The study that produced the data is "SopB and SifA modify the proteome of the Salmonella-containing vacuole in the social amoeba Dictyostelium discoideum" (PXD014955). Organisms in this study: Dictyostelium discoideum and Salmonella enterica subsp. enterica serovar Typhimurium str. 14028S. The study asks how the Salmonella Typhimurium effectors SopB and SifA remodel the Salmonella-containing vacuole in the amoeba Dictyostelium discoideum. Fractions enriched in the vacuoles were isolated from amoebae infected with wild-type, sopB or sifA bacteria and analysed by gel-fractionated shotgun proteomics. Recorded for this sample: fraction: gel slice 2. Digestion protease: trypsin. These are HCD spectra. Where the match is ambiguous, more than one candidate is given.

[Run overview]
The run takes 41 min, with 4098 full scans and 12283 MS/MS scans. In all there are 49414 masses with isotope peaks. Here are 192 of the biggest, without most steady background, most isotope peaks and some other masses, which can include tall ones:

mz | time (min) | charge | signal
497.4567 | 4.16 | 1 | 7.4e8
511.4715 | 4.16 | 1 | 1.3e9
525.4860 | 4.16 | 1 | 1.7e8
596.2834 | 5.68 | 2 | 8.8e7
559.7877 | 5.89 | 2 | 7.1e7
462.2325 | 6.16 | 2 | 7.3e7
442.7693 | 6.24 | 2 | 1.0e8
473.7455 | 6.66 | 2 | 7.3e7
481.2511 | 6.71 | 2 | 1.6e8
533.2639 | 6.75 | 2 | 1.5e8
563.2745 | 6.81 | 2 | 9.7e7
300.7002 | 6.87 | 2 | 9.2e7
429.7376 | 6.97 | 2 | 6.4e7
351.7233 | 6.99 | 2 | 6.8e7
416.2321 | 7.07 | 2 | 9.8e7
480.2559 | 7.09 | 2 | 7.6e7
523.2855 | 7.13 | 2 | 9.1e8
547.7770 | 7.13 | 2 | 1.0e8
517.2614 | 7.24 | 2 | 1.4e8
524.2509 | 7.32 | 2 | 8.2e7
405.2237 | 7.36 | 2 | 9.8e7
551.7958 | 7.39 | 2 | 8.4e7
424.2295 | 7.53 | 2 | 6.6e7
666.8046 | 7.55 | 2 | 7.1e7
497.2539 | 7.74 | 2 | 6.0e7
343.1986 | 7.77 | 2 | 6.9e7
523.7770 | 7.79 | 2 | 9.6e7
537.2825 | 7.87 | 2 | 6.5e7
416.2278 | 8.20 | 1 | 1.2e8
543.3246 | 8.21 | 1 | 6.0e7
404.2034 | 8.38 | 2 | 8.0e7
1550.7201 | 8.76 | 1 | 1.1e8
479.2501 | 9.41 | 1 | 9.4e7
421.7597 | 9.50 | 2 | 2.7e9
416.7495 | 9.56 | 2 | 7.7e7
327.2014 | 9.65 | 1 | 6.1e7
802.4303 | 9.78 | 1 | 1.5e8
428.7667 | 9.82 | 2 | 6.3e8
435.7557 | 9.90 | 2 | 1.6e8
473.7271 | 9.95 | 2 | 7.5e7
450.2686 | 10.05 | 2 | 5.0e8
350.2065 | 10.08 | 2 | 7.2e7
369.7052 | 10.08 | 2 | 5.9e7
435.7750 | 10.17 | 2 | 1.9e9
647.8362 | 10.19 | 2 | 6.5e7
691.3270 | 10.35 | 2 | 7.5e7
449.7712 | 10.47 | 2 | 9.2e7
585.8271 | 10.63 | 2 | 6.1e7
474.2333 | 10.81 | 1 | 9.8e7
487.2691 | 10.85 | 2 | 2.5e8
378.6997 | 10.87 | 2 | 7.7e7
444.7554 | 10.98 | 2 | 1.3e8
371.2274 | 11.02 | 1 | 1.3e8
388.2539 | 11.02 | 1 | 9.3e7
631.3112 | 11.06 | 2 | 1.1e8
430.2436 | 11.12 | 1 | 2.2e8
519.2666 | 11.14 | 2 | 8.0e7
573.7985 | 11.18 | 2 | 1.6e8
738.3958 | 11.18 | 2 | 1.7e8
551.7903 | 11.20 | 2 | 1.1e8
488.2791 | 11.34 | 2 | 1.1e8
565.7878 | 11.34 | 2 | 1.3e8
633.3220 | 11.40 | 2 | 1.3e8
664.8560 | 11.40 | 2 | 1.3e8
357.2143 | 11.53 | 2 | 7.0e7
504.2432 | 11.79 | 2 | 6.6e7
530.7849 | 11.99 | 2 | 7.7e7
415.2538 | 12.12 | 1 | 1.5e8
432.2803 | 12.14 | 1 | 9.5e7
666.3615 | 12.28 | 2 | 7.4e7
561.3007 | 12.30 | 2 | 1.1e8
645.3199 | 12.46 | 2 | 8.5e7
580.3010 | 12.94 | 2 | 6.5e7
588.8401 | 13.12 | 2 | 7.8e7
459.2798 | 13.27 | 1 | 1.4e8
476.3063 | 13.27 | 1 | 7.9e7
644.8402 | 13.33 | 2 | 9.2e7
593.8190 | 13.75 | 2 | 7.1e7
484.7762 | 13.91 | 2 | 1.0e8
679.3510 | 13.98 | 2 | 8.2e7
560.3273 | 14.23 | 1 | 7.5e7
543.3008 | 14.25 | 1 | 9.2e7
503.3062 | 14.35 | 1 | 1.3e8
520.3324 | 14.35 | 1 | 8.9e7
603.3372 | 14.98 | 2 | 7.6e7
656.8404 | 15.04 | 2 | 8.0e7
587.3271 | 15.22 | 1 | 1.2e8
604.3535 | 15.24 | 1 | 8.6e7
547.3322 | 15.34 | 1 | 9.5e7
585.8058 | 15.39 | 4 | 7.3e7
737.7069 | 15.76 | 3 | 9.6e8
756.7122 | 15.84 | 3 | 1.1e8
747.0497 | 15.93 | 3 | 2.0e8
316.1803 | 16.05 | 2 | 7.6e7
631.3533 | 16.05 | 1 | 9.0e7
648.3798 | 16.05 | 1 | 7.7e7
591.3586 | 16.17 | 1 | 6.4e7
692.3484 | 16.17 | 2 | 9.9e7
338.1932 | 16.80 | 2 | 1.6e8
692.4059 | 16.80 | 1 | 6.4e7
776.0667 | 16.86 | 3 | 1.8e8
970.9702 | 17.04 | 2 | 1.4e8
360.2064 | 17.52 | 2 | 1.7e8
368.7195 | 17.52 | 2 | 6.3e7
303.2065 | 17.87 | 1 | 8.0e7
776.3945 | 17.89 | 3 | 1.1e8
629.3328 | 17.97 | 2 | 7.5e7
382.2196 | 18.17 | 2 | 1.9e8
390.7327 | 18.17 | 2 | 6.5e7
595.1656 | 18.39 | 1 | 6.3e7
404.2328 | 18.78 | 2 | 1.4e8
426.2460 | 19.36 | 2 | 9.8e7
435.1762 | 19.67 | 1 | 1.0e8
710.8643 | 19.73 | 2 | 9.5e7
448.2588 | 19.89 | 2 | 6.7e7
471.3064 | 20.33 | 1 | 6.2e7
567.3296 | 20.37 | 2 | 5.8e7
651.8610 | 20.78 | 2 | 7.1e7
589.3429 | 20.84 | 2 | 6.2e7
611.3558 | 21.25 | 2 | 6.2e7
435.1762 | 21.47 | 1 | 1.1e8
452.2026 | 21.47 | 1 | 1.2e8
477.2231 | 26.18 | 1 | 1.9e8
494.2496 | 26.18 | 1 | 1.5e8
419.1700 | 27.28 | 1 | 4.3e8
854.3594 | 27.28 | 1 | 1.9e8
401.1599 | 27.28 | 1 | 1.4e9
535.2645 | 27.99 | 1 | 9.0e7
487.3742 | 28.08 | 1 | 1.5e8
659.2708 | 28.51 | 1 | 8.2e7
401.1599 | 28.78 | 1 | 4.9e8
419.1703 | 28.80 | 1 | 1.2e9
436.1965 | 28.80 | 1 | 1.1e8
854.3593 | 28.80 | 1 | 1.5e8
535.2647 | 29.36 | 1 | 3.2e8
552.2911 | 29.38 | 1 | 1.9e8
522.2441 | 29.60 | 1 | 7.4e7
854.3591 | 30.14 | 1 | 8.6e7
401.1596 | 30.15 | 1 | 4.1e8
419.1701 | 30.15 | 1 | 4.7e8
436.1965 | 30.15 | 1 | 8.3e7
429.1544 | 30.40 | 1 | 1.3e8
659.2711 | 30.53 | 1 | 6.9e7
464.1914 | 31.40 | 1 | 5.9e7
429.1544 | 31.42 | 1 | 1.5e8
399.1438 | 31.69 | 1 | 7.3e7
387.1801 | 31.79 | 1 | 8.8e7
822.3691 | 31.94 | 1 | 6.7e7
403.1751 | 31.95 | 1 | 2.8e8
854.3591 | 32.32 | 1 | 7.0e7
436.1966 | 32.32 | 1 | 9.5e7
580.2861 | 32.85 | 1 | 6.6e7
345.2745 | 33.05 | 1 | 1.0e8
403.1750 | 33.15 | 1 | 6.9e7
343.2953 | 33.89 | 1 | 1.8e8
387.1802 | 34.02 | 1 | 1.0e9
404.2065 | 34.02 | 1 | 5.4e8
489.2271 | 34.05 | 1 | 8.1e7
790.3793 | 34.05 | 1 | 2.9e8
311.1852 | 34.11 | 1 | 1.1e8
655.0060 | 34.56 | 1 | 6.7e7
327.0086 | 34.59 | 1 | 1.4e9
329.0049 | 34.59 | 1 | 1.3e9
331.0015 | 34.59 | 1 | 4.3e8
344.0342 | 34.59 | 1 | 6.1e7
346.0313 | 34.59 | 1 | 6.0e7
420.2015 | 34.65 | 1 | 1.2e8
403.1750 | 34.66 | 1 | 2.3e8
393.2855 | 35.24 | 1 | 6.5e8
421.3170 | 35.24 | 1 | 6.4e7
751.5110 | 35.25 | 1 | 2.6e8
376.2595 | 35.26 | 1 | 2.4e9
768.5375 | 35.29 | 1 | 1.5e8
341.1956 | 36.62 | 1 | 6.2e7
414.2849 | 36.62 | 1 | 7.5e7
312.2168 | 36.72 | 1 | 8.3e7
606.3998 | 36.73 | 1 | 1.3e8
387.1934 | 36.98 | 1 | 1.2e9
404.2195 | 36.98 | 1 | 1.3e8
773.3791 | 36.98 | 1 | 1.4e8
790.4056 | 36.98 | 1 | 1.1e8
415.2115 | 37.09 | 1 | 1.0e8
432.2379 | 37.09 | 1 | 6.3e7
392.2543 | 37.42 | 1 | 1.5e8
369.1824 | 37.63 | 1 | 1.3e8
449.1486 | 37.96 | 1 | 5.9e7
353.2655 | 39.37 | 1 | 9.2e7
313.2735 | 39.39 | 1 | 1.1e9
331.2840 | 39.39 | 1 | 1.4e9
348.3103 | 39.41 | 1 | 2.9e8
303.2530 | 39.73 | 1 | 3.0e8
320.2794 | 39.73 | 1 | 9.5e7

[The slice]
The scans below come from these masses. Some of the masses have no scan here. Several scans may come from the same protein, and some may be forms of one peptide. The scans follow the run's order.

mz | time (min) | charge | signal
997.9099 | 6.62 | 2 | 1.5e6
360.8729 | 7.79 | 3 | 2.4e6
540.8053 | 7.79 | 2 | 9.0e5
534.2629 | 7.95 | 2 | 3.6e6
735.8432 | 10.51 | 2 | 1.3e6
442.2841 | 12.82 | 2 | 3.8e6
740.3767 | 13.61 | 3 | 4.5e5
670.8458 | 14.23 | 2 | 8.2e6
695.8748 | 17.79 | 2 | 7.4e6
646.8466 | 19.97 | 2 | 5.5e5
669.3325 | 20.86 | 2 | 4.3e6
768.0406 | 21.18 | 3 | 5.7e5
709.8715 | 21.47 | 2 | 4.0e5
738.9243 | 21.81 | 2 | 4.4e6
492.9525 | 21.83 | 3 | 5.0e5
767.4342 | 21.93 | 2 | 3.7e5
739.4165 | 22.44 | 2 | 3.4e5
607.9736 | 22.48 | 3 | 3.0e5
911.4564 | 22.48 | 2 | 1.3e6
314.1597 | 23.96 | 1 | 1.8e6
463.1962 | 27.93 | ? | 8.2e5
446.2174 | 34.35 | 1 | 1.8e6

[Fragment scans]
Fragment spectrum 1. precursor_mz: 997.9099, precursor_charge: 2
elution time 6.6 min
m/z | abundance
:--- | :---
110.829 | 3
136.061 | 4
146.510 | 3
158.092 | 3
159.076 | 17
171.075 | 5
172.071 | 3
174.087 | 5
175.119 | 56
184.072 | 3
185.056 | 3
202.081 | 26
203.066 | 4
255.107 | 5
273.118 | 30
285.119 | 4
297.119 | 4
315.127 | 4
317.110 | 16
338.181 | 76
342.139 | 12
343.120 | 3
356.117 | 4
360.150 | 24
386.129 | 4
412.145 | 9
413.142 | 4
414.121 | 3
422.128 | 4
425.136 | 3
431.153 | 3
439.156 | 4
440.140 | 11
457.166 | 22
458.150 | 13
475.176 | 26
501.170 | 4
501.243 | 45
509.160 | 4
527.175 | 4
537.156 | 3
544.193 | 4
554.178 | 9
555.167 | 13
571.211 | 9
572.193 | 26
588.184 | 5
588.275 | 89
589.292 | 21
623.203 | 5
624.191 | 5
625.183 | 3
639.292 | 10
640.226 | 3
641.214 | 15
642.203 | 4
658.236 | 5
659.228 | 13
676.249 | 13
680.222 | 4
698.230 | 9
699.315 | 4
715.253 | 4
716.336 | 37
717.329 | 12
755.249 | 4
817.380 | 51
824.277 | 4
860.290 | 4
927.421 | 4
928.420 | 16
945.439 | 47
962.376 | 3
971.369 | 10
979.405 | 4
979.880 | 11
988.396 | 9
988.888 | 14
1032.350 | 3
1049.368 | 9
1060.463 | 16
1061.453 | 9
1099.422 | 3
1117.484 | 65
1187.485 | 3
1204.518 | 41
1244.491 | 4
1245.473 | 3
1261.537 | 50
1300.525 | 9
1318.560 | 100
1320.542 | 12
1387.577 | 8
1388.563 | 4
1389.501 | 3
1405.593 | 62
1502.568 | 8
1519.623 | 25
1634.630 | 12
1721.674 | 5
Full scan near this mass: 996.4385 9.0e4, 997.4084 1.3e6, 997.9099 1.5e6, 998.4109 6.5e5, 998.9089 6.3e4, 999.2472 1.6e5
Interpretation: TGNSDNSGGSGDQTQSYYR via the M+1 peak 0.99
Protein: Poly [ADP-ribose] polymerase (DDB_G0286613, Q54LJ4)
Fragment assignments:
175.119 y1
338.181 y2
501.243 y3
588.275 y4
716.336 y5
817.380 y6
945.439 y7
1060.463 y8
1117.484 y9
1204.518 y10
1261.537 y11
1318.560 y12
1405.593 y13
1519.623 y14
159.076 b2
273.118 b3
360.150 b4
475.176 b5
676.249 b7
1049.368 b12
158.092 y1-NH3
927.421 y7-H2O
928.420 y7-NH3
1187.485 y10-NH3
1387.577 y13-H2O
1388.563 y13-NH3
255.107 b3-H2O
342.139 b4-H2O
343.120 b4-NH3
457.166 b5-H2O
458.150 b5-NH3
571.211 b6-H2O
572.193 b6-NH3
658.236 b7-H2O
659.228 b7-NH3
715.253 b8-H2O
860.290 b10-NH3
1032.350 b12-NH3
1389.501 b15-NH3
988.396 precursor-H2O++
988.888 precursor-NH3++
172.071 int GN
174.087 int NS-CO
184.072 int NS-H2O
185.056 int SD-H2O
202.081 int NS
203.066 int SD
317.110 int NSD
431.153 int NSDN

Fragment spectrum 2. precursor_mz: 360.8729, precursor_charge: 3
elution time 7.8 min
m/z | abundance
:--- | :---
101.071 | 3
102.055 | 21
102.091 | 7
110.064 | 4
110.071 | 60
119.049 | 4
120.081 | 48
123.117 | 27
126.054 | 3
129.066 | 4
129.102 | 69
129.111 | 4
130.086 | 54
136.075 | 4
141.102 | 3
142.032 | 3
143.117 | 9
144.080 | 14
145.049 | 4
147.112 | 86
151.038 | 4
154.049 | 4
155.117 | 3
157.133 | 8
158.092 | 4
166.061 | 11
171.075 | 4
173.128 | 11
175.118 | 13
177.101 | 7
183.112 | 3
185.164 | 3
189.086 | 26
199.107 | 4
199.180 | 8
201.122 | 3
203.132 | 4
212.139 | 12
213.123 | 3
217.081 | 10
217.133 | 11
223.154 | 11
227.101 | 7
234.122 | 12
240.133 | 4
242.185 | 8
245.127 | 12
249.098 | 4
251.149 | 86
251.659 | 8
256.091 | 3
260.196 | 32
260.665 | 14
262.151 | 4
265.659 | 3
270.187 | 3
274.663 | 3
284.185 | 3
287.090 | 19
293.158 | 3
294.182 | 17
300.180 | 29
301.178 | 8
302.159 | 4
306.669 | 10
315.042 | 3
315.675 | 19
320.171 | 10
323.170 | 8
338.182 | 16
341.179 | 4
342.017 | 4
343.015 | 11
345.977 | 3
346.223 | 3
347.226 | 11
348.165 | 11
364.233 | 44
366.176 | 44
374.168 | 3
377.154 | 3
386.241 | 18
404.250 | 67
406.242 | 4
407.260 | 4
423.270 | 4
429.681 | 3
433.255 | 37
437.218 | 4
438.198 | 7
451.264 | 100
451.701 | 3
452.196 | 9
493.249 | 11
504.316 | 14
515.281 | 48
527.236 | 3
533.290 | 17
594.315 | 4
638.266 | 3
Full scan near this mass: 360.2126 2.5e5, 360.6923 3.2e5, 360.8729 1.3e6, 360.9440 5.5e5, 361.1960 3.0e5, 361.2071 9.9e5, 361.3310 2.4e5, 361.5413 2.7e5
Interpretation: LHLSPEGSIK 0.99
Protein: Poly [ADP-ribose] polymerase (DDB_G0286613, Q54LJ4)
Fragment assignments:
147.112 y1
260.196 y2
347.226 y3
404.250 y4
533.290 y5
315.675 y6++
251.149 b2
364.233 b3
451.264 b4
274.663 b5++
129.102 y1-H2O
130.086 y1-NH3
242.185 y2-H2O
386.241 y4-H2O
515.281 y5-H2O
306.669 y6-H2O++
346.223 b3-H2O
433.255 b4-H2O
217.133 b4-H2O++
265.659 b5-H2O++
223.154 a2
423.270 a4
173.128 int LS-CO
183.112 int LS-H2O
199.107 int PE-CO
201.122 int LS
227.101 int PE
320.171 int HLS-H2O
338.182 int HLS
102.055 imm(E)
110.071 imm(H)

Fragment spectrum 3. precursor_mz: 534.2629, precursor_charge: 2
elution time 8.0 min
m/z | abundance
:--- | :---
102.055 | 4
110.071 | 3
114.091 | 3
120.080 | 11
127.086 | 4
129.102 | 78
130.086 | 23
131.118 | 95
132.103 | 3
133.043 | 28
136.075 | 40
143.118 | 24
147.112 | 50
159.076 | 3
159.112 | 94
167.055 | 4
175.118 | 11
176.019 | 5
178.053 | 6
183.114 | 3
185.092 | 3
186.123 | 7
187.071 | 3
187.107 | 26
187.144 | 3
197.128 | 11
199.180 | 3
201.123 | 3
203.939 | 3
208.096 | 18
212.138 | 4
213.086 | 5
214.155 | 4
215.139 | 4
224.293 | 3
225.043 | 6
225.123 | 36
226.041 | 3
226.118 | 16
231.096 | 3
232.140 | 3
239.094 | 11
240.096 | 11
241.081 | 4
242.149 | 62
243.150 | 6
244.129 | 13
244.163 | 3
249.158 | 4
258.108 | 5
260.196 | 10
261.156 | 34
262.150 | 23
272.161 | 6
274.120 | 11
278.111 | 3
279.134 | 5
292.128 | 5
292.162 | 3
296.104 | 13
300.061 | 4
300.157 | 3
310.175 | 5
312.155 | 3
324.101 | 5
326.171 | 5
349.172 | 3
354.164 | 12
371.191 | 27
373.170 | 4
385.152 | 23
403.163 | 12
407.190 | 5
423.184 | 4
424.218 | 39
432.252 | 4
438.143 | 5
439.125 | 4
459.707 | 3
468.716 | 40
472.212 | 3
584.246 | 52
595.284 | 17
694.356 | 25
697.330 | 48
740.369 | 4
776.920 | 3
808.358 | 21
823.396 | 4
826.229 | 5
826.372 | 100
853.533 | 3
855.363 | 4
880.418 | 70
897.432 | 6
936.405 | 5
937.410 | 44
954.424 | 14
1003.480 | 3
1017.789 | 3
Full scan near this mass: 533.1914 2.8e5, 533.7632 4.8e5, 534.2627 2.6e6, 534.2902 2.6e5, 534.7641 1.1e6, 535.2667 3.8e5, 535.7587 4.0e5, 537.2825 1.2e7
Interpretation: LQELC(+57.02)YNK 0.99
Protein: Poly [ADP-ribose] polymerase (DDB_G0286613, Q54LJ4)
Fragment assignments:
147.112 y1
261.156 y2
424.218 y3
584.246 y4
697.330 y5
349.172 y5++
826.372 y6
954.424 y7
242.149 b2
371.191 b3
129.102 y1-H2O
130.086 y1-NH3
244.129 y2-NH3
407.190 y3-NH3
808.358 y6-H2O
937.410 y7-NH3
468.716 y7-H2O++
225.123 b2-NH3
354.164 b3-NH3
214.155 a2
240.096 int QE-H2O
258.108 int QE
274.120 int LC(+57.02)
278.111 int YN
296.104 int C(+57.02)Y-CO
324.101 int C(+57.02)Y
385.152 int ELC(+57.02)-H2O
403.163 int ELC(+57.02)
438.143 int C(+57.02)YN
102.055 imm(E)
133.043 imm(C(cam))
136.075 imm(Y)

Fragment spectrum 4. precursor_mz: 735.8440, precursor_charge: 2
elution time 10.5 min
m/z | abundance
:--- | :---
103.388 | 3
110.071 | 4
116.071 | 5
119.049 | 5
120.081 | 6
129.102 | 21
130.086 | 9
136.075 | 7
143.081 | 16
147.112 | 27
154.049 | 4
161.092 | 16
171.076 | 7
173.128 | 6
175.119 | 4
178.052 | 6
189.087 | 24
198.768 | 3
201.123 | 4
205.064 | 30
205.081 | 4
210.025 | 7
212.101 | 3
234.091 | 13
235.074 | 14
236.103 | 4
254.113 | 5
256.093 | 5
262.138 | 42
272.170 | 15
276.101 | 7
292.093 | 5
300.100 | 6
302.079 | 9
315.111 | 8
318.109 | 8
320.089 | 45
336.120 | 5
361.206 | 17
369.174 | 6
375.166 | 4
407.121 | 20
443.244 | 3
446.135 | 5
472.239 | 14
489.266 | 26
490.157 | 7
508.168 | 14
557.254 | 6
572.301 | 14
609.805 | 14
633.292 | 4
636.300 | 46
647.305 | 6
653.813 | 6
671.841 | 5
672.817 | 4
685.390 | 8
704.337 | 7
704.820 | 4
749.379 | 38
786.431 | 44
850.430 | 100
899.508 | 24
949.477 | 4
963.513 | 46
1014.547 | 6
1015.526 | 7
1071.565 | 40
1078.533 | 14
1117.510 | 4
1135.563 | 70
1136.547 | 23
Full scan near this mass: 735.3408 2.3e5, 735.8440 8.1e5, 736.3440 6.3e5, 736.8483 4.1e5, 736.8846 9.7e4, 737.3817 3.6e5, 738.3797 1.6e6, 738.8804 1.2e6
Interpretation: TSM(+15.99)GDITLM(+15.99)QVDK 0.99
Protein: Poly [ADP-ribose] polymerase (DDB_G0286613, Q54LJ4)
Fragment assignments:
147.112 y1
262.138 y2
361.206 y3
489.266 y4
636.300 y5
749.379 y6
850.430 y7
963.513 y8
1078.533 y9
1135.563 y10
189.087 b2
336.120 b3
508.168 b5
129.102 y1-H2O
130.086 y1-NH3
472.239 y4-NH3
572.301 y5-CH4SO
786.431 y7-CH4SO
1014.547 y9-CH4SO
1071.565 y10-CH4SO
633.292 y11-NH3++
171.076 b2-H2O
318.109 b3-H2O
490.157 b5-H2O
557.254 b6-CH4SO
161.092 a2
205.064 int M(+15.99)G
235.074 int SM(+15.99)
276.101 int M(+15.99)Q
292.093 int SM(+15.99)G
320.089 int M(+15.99)GD
375.166 int M(+15.99)QV
407.121 int SM(+15.99)GD

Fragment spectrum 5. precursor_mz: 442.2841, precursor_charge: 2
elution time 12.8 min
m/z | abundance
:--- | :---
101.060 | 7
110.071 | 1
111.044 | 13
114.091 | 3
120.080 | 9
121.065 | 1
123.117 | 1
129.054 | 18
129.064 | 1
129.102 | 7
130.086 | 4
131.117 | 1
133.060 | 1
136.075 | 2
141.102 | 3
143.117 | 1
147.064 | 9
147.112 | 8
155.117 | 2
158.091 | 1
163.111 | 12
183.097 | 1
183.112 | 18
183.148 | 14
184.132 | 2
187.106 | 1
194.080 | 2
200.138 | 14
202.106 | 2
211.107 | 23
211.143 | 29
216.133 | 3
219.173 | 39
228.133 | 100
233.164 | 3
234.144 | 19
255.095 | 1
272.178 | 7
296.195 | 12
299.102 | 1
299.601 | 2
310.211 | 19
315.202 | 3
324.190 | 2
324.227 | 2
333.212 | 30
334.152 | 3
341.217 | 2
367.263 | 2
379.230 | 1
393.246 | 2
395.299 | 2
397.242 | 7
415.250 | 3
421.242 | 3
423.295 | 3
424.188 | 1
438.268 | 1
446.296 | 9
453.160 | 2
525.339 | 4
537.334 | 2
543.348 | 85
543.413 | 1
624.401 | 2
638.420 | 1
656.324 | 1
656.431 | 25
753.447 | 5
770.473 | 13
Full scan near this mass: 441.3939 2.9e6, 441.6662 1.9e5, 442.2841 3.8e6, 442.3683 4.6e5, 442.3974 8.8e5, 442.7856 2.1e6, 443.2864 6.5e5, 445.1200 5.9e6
Interpretation: LNIPIVSK 0.99
Protein: Poly [ADP-ribose] polymerase (DDB_G0286613, Q54LJ4)
Fragment assignments:
147.112 y1
234.144 y2
333.212 y3
446.296 y4
543.348 y5
272.178 y5++
656.431 y6
770.473 y7
228.133 b2
341.217 b3
438.268 b4
129.102 y1-H2O
130.086 y1-NH3
216.133 y2-H2O
315.202 y3-H2O
525.339 y5-H2O
638.420 y6-H2O
753.447 y7-NH3
211.107 b2-NH3
324.190 b3-NH3
421.242 b4-NH3
200.138 a2
183.148 int IP-CO
187.106 int VS
211.143 int IP
310.211 int PIV
324.227 int IPI
397.242 int PIVS
423.295 int IPIV

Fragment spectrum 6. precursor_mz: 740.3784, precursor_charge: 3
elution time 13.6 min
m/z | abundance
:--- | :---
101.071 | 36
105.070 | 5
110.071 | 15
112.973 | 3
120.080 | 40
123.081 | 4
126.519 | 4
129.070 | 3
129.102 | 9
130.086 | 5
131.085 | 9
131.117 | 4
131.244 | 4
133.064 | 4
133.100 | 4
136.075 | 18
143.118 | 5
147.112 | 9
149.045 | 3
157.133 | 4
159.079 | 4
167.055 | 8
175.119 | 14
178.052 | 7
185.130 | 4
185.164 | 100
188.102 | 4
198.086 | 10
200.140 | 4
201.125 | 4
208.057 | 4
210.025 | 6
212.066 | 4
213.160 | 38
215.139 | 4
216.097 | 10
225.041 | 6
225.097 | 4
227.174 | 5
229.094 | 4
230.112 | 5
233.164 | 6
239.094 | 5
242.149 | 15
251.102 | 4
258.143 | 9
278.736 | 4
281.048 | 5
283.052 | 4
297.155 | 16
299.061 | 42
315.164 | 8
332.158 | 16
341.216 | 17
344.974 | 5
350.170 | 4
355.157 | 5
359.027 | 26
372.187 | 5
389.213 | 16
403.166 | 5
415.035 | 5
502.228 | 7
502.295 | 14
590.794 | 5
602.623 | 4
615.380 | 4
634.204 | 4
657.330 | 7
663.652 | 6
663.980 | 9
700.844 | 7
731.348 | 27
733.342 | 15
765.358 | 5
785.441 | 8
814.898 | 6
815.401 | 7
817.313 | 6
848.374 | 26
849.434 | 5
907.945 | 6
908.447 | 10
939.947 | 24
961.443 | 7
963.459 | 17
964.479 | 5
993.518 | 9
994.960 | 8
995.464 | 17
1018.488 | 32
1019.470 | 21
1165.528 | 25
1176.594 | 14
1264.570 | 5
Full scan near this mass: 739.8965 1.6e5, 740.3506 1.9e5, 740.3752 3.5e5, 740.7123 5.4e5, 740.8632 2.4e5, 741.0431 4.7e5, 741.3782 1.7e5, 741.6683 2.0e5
Interpretation: VLQSYVESHGGNVSM(+15.99)ILNQK 0.99
Protein: Poly [ADP-ribose] polymerase (DDB_G0286613, Q54LJ4)
Fragment assignments:
147.112 y1
389.213 y3
502.295 y4
615.380 y5
849.434 y7
1176.594 y11
657.330 y12++
700.844 y13++
765.358 y14++
814.898 y15++
939.947 y17++
213.160 b2
341.216 b3
129.102 y1-H2O
130.086 y1-NH3
258.143 y2-NH3
372.187 y3-NH3
785.441 y7-CH4SO
907.945 y17-CH4SO++
994.960 y18-H2O++
995.464 y18-NH3++
185.164 a2
229.094 int GGN
332.158 int SYV-H2O
350.170 int SYV
101.071 imm(Q)
110.071 imm(H)
136.075 imm(Y)
815.401 y15++ M+1
908.447 y17-CH4SO++ M+1

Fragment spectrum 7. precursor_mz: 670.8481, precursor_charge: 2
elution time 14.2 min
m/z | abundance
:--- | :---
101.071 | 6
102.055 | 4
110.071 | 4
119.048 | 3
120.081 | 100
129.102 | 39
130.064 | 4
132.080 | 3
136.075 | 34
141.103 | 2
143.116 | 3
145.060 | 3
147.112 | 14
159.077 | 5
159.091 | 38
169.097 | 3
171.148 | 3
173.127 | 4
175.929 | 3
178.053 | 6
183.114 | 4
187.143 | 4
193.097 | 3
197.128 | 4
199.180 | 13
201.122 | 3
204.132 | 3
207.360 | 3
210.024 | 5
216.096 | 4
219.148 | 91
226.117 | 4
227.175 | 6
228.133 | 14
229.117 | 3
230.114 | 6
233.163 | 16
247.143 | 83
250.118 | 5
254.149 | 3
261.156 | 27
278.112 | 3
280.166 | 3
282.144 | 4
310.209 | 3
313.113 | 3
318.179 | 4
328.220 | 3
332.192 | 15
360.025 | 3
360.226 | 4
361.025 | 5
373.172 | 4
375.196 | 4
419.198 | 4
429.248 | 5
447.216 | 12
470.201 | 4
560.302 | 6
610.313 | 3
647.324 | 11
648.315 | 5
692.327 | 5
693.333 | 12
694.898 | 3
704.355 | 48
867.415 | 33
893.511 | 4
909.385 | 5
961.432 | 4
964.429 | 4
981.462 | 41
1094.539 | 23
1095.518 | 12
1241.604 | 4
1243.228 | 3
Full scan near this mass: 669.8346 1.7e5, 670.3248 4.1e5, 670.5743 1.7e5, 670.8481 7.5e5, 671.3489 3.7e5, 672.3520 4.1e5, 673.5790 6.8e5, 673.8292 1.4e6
Interpretation: VFLNYGSLDANK 0.99
Protein: Poly [ADP-ribose] polymerase (DDB_G0286613, Q54LJ4)
Fragment assignments:
147.112 y1
261.156 y2
332.192 y3
447.216 y4
560.302 y5
647.324 y6
704.355 y7
867.415 y8
981.462 y9
1094.539 y10
1241.604 y11
247.143 b2
360.226 b3
129.102 y1-H2O
964.429 y9-NH3
219.148 a2
145.060 int GS
173.127 int SL-CO
183.114 int SL-H2O
201.122 int SL
228.133 int LN
229.117 int LD
250.118 int NY-CO
278.112 int NY
373.172 int GSLD
120.081 imm(F)
136.075 imm(Y)

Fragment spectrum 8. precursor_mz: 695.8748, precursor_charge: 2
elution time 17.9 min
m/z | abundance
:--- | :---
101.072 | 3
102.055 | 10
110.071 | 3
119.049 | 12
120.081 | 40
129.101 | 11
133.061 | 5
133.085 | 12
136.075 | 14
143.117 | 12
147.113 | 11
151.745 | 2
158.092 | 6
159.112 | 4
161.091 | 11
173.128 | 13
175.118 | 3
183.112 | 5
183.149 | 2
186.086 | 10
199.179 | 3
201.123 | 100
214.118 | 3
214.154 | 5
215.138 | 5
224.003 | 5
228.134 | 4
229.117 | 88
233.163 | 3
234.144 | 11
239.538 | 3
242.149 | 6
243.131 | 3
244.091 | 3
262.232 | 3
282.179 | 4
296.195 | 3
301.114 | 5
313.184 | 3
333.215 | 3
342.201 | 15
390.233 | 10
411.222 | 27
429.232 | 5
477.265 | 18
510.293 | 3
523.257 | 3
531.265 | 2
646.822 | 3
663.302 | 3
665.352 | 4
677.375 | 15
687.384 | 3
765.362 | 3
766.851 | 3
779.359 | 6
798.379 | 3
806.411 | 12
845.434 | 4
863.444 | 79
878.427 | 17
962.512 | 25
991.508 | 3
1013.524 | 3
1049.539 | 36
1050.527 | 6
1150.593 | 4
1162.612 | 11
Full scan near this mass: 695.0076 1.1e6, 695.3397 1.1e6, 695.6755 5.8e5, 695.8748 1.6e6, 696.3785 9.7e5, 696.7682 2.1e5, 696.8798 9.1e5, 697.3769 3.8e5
Interpretation: DILSVGESLSGVSK 0.99
Protein: Poly [ADP-ribose] polymerase (DDB_G0286613, Q54LJ4)
Fragment assignments:
147.113 y1
234.144 y2
333.215 y3
390.233 y4
477.265 y5
677.375 y7
863.444 y9
962.512 y10
1049.539 y11
229.117 b2
342.201 b3
429.232 b4
129.101 y1-H2O
845.434 y9-H2O
411.222 b4-H2O
510.293 b5-H2O
201.123 a2
102.055 imm(E)

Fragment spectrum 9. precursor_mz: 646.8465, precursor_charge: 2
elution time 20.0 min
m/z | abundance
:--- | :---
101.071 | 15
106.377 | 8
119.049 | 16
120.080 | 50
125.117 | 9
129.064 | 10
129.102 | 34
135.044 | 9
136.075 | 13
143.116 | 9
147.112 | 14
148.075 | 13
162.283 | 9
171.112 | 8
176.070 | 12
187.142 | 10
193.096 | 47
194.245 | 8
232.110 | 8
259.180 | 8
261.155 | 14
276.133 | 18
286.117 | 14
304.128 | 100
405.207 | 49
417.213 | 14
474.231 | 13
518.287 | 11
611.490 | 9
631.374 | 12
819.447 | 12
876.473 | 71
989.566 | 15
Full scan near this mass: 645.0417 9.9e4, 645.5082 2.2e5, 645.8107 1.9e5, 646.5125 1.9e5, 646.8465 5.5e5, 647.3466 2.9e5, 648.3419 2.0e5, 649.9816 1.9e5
Interpretation: (+27.99)-FQLGSTLIGSNK 0.90
Protein: Poly [ADP-ribose] polymerase (DDB_G0286613, Q54LJ4)
Fragment assignments:
147.112 y1
261.155 y2
405.207 y4
518.287 y5
631.374 y6
819.447 y8
876.473 y9
989.566 y10
176.070 b1
304.128 b2
417.213 b3
474.231 b4
129.102 y1-H2O
286.117 b2-H2O
148.075 a1
276.133 a2
143.116 int LG-CO
171.112 int LG
101.071 imm(Q)
120.080 imm(F)

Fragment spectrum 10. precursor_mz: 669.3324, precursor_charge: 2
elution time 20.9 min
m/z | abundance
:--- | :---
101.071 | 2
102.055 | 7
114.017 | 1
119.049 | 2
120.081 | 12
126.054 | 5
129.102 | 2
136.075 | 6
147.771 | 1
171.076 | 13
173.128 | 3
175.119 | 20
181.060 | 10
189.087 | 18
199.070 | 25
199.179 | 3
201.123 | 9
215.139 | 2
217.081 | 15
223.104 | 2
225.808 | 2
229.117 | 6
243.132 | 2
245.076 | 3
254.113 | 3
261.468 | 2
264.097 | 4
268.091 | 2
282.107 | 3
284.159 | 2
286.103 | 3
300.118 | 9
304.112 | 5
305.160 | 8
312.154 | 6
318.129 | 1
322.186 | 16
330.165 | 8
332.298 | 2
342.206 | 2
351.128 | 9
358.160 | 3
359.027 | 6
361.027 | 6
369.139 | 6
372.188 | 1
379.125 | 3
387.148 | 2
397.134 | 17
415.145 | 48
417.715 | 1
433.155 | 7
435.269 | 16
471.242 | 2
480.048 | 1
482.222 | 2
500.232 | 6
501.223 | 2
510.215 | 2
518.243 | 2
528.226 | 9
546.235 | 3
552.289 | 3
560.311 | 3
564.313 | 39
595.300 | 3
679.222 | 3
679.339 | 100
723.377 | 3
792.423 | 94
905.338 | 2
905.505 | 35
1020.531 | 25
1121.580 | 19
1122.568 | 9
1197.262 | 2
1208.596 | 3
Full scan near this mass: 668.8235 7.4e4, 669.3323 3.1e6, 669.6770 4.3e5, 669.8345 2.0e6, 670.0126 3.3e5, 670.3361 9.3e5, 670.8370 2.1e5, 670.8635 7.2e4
Interpretation: ESTDLIDEIFR 0.99
Protein: Poly [ADP-ribose] polymerase (DDB_G0286613, Q54LJ4)
Fragment assignments:
175.119 y1
322.186 y2
435.269 y3
564.313 y4
679.339 y5
792.423 y6
905.505 y7
1020.531 y8
1121.580 y9
217.081 b2
318.129 b3
433.155 b4
546.235 b5
305.160 y2-NH3
552.289 y9-H2O++
199.070 b2-H2O
300.118 b3-H2O
415.145 b4-H2O
528.226 b5-H2O
102.055 a1
189.087 a2
518.243 a5
201.123 int DL-CO
215.139 int EI-CO
229.117 int DL
243.132 int EI
245.076 int DE
286.103 int STD-H2O
304.112 int STD
312.154 int TDL-H2O
330.165 int TDL
358.160 int IDE
471.242 int LIDE
120.081 imm(F)

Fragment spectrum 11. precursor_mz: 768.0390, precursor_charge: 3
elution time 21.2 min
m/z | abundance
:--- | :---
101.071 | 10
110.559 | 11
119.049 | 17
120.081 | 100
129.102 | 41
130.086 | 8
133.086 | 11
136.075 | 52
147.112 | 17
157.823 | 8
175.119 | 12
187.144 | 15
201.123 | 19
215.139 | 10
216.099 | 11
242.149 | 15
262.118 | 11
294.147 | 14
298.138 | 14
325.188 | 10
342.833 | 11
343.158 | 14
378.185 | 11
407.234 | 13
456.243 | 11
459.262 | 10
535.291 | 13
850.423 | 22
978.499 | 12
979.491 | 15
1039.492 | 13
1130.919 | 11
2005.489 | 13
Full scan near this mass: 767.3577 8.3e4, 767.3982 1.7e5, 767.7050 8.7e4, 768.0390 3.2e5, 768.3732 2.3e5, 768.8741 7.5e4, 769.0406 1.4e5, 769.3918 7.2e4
Interpretation: FNNSYELLNDIQESVQLM(+15.99)K via the M+1 peak 0.80; else something unlisted 0.20
Protein: Poly [ADP-ribose] polymerase (DDB_G0286613, Q54LJ4), if the peptide is right
Fragment assignments:
147.112 y1
294.147 y2
407.234 y3
535.291 y4
850.423 y7
978.499 y8
262.118 b2
129.102 y1-H2O
130.086 y1-NH3
242.149 int IQ
343.158 int LND
456.243 int LLND
101.071 imm(Q)
120.081 imm(F)
136.075 imm(Y)

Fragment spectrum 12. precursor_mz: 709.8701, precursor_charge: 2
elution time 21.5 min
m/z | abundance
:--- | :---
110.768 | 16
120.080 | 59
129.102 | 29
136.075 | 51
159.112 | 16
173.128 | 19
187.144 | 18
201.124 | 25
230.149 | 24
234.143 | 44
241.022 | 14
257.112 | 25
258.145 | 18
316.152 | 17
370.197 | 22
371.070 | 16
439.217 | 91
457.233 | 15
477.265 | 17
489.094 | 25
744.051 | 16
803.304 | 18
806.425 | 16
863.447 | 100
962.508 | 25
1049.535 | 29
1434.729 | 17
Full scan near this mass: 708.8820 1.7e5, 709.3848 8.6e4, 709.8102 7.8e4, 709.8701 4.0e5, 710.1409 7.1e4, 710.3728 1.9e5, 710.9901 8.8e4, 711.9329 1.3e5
Relative to scan 8, this peptide measures about 27.99 Da heavier. The peaks in common include that scan's y2, y5, y9, y10 and y11. Shifted by that mass: scan 8's b2 to 257.112, b3 to 370.197, b4 to 457.233.
Interpretation: (+27.99)-DILSVGESLSGVSK 0.85; else something unlisted 0.15
Protein: Poly [ADP-ribose] polymerase (DDB_G0286613, Q54LJ4)
Fragment assignments:
234.143 y2
477.265 y5
806.425 y8
863.447 y9
962.508 y10
1049.535 y11
257.112 b2
370.197 b3
457.233 b4
129.102 y1-H2O
439.217 b4-H2O
173.128 int LS-CO
201.124 int LS
258.145 int LSG

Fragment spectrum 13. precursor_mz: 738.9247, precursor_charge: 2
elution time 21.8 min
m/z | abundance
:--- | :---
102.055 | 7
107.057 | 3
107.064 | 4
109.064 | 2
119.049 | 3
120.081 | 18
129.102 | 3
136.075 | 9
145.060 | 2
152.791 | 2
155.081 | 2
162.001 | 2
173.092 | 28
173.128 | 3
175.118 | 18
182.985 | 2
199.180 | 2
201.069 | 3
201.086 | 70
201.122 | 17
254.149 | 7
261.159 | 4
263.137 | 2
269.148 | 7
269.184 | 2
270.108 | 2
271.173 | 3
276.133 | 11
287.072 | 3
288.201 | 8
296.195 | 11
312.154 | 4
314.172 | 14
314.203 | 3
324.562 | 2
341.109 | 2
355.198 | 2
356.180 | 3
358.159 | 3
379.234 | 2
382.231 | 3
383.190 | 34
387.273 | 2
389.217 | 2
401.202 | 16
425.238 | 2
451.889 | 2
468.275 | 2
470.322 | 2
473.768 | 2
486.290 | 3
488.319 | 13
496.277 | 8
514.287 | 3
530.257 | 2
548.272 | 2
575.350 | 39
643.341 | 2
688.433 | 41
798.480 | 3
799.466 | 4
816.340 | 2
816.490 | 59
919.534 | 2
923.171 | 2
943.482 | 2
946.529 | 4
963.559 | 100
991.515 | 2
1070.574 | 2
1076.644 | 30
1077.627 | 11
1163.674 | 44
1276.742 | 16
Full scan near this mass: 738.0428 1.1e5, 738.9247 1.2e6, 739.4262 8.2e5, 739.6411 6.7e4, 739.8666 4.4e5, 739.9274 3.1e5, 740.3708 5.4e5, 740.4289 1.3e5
Interpretation: AELSLFQLSTVLR 0.99
Protein: Poly [ADP-ribose] polymerase (DDB_G0286613, Q54LJ4)
Fragment assignments:
175.118 y1
288.201 y2
387.273 y3
488.319 y4
575.350 y5
688.433 y6
816.490 y7
963.559 y8
1076.644 y9
1163.674 y10
201.086 b2
314.172 b3
401.202 b4
514.287 b5
271.173 y2-NH3
798.480 y7-H2O
799.466 y7-NH3
946.529 y8-NH3
473.768 y8-NH3++
383.190 b4-H2O
496.277 b5-H2O
643.341 b6-H2O
173.092 a2
486.290 a5
173.128 int LS-CO
201.122 int LS
261.159 int LF
276.133 int FQ
389.217 int LFQ
102.055 imm(E)
120.081 imm(F)

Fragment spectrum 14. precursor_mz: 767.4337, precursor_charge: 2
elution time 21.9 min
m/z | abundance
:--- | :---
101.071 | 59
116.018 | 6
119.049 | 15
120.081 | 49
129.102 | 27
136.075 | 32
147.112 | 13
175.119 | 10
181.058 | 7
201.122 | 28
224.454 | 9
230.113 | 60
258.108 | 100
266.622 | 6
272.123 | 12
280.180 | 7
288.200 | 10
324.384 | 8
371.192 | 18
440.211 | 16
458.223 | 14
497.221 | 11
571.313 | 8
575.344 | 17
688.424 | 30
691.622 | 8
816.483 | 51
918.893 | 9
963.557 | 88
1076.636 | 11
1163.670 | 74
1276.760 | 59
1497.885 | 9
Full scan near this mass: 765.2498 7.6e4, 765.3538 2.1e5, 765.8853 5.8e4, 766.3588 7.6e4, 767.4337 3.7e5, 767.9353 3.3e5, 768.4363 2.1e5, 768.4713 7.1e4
Interpretation: AE(+57.02)LSLFQLSTVLR 0.40; else (+57.02)-AELSLFQLSTVLR 0.30; else something unlisted 0.30
Localization is not certain.
Protein: Poly [ADP-ribose] polymerase (DDB_G0286613, Q54LJ4), if the peptide is right
Fragment assignments (top candidate):
175.119 y1
288.200 y2
575.344 y5
688.424 y6
816.483 y7
963.557 y8
1076.636 y9
1163.670 y10
1276.760 y11
258.108 b2
371.192 b3
458.223 b4
571.313 b5
440.211 b4-H2O
230.113 a2
201.122 int LS
101.071 imm(Q)
120.081 imm(F)

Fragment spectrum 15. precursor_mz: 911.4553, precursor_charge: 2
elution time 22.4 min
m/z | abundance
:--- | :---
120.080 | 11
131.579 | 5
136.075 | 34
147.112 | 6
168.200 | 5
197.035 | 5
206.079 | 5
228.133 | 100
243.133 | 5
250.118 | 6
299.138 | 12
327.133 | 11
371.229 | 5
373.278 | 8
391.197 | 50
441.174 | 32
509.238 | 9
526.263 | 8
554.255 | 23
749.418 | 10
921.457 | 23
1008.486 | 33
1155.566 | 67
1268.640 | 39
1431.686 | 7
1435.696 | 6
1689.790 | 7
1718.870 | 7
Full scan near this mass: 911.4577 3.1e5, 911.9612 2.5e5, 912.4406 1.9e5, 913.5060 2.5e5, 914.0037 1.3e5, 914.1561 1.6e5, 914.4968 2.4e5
Interpretation: INYYIFSGDFNDLIK 0.99
Protein: Poly [ADP-ribose] polymerase (DDB_G0286613, Q54LJ4)
Fragment assignments:
147.112 y1
373.278 y3
749.418 y6
921.457 y8
1008.486 y9
1155.566 y10
1268.640 y11
1431.686 y12
228.133 b2
391.197 b3
554.255 b4
526.263 a4
299.138 int YY-CO
327.133 int YY
441.174 int NYY
120.080 imm(F)
136.075 imm(Y)

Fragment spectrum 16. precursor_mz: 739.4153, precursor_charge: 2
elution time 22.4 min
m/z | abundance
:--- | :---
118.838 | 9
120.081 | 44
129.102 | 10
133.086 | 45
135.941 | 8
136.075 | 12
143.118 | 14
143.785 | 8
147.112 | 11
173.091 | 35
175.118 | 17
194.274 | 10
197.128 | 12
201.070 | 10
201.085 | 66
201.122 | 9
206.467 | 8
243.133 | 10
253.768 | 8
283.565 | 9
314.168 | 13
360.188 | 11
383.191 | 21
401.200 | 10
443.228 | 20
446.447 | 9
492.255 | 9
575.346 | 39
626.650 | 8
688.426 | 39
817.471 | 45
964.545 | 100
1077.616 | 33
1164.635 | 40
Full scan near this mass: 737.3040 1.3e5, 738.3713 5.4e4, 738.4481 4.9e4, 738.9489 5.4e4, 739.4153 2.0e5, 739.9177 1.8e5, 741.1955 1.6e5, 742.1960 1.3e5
Compared with scan 13, this peptide measures about 0.98 Da heavier. The peaks in common include scan 13's b2, b3, b4, y1, y5 and y6. Moved by the same mass: scan 13's y7 to 817.471, y8 to 964.545, y9 to 1077.616.
Interpretation: AELSLFQ(+0.98)LSTVLR 0.99
Protein: Poly [ADP-ribose] polymerase (DDB_G0286613, Q54LJ4)
Fragment assignments:
175.118 y1
575.346 y5
688.426 y6
817.471 y7
964.545 y8
1077.616 y9
201.085 b2
314.168 b3
401.200 b4
383.191 b4-H2O
173.091 a2
201.122 int LS
243.133 int EL
120.081 imm(F)

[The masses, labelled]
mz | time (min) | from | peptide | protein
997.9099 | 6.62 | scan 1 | TGNSDNSGGSGDQTQSYYR via the M+1 peak | Poly [ADP-ribose] polymerase (Q54LJ4)
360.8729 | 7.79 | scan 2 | LHLSPEGSIK | Poly [ADP-ribose] polymerase (Q54LJ4)
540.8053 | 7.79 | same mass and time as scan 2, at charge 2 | LHLSPEGSIK | Poly [ADP-ribose] polymerase (Q54LJ4)
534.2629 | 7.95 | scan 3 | LQELC(+57.02)YNK | Poly [ADP-ribose] polymerase (Q54LJ4)
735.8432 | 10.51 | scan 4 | TSM(+15.99)GDITLM(+15.99)QVDK | Poly [ADP-ribose] polymerase (Q54LJ4)
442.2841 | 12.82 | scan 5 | LNIPIVSK | Poly [ADP-ribose] polymerase (Q54LJ4)
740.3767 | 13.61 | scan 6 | VLQSYVESHGGNVSM(+15.99)ILNQK | Poly [ADP-ribose] polymerase (Q54LJ4)
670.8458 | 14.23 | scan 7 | VFLNYGSLDANK | Poly [ADP-ribose] polymerase (Q54LJ4)
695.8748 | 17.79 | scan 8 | DILSVGESLSGVSK | Poly [ADP-ribose] polymerase (Q54LJ4)
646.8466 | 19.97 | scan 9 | (+27.99)-FQLGSTLIGSNK | Poly [ADP-ribose] polymerase (Q54LJ4)
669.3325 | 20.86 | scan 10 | ESTDLIDEIFR | Poly [ADP-ribose] polymerase (Q54LJ4)
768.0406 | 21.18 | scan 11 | FNNSYELLNDIQESVQLM(+15.99)K via the M+1 peak (uncertain) | Poly [ADP-ribose] polymerase (Q54LJ4), if the peptide is right
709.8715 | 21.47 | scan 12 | (+27.99)-DILSVGESLSGVSK | Poly [ADP-ribose] polymerase (Q54LJ4)
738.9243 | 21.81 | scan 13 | AELSLFQLSTVLR | Poly [ADP-ribose] polymerase (Q54LJ4)
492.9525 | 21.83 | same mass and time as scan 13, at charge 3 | AELSLFQLSTVLR | Poly [ADP-ribose] polymerase (Q54LJ4)
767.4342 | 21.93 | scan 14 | AE(+57.02)LSLFQLSTVLR (only a guess) | Poly [ADP-ribose] polymerase (Q54LJ4), if the peptide is right
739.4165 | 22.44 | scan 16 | AELSLFQ(+0.98)LSTVLR | Poly [ADP-ribose] polymerase (Q54LJ4)
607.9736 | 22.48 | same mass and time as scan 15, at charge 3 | INYYIFSGDFNDLIK | Poly [ADP-ribose] polymerase (Q54LJ4)
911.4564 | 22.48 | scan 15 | INYYIFSGDFNDLIK | Poly [ADP-ribose] polymerase (Q54LJ4)
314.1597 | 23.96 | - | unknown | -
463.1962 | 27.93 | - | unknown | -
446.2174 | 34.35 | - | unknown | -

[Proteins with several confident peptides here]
- Scans 1, 2, 3, 4, 5, 6, 7, 8, 9, 10, 12, 13, 15 and 16: 12 peptides of Poly [ADP-ribose] polymerase (DDB_G0286613, Q54LJ4). These scans cover residues 28-62, 97-104, 217-247, 284-303, 355-390, 400-410 and 441-454 of its 2563 residues. Scans 11 and 14 may belong here too.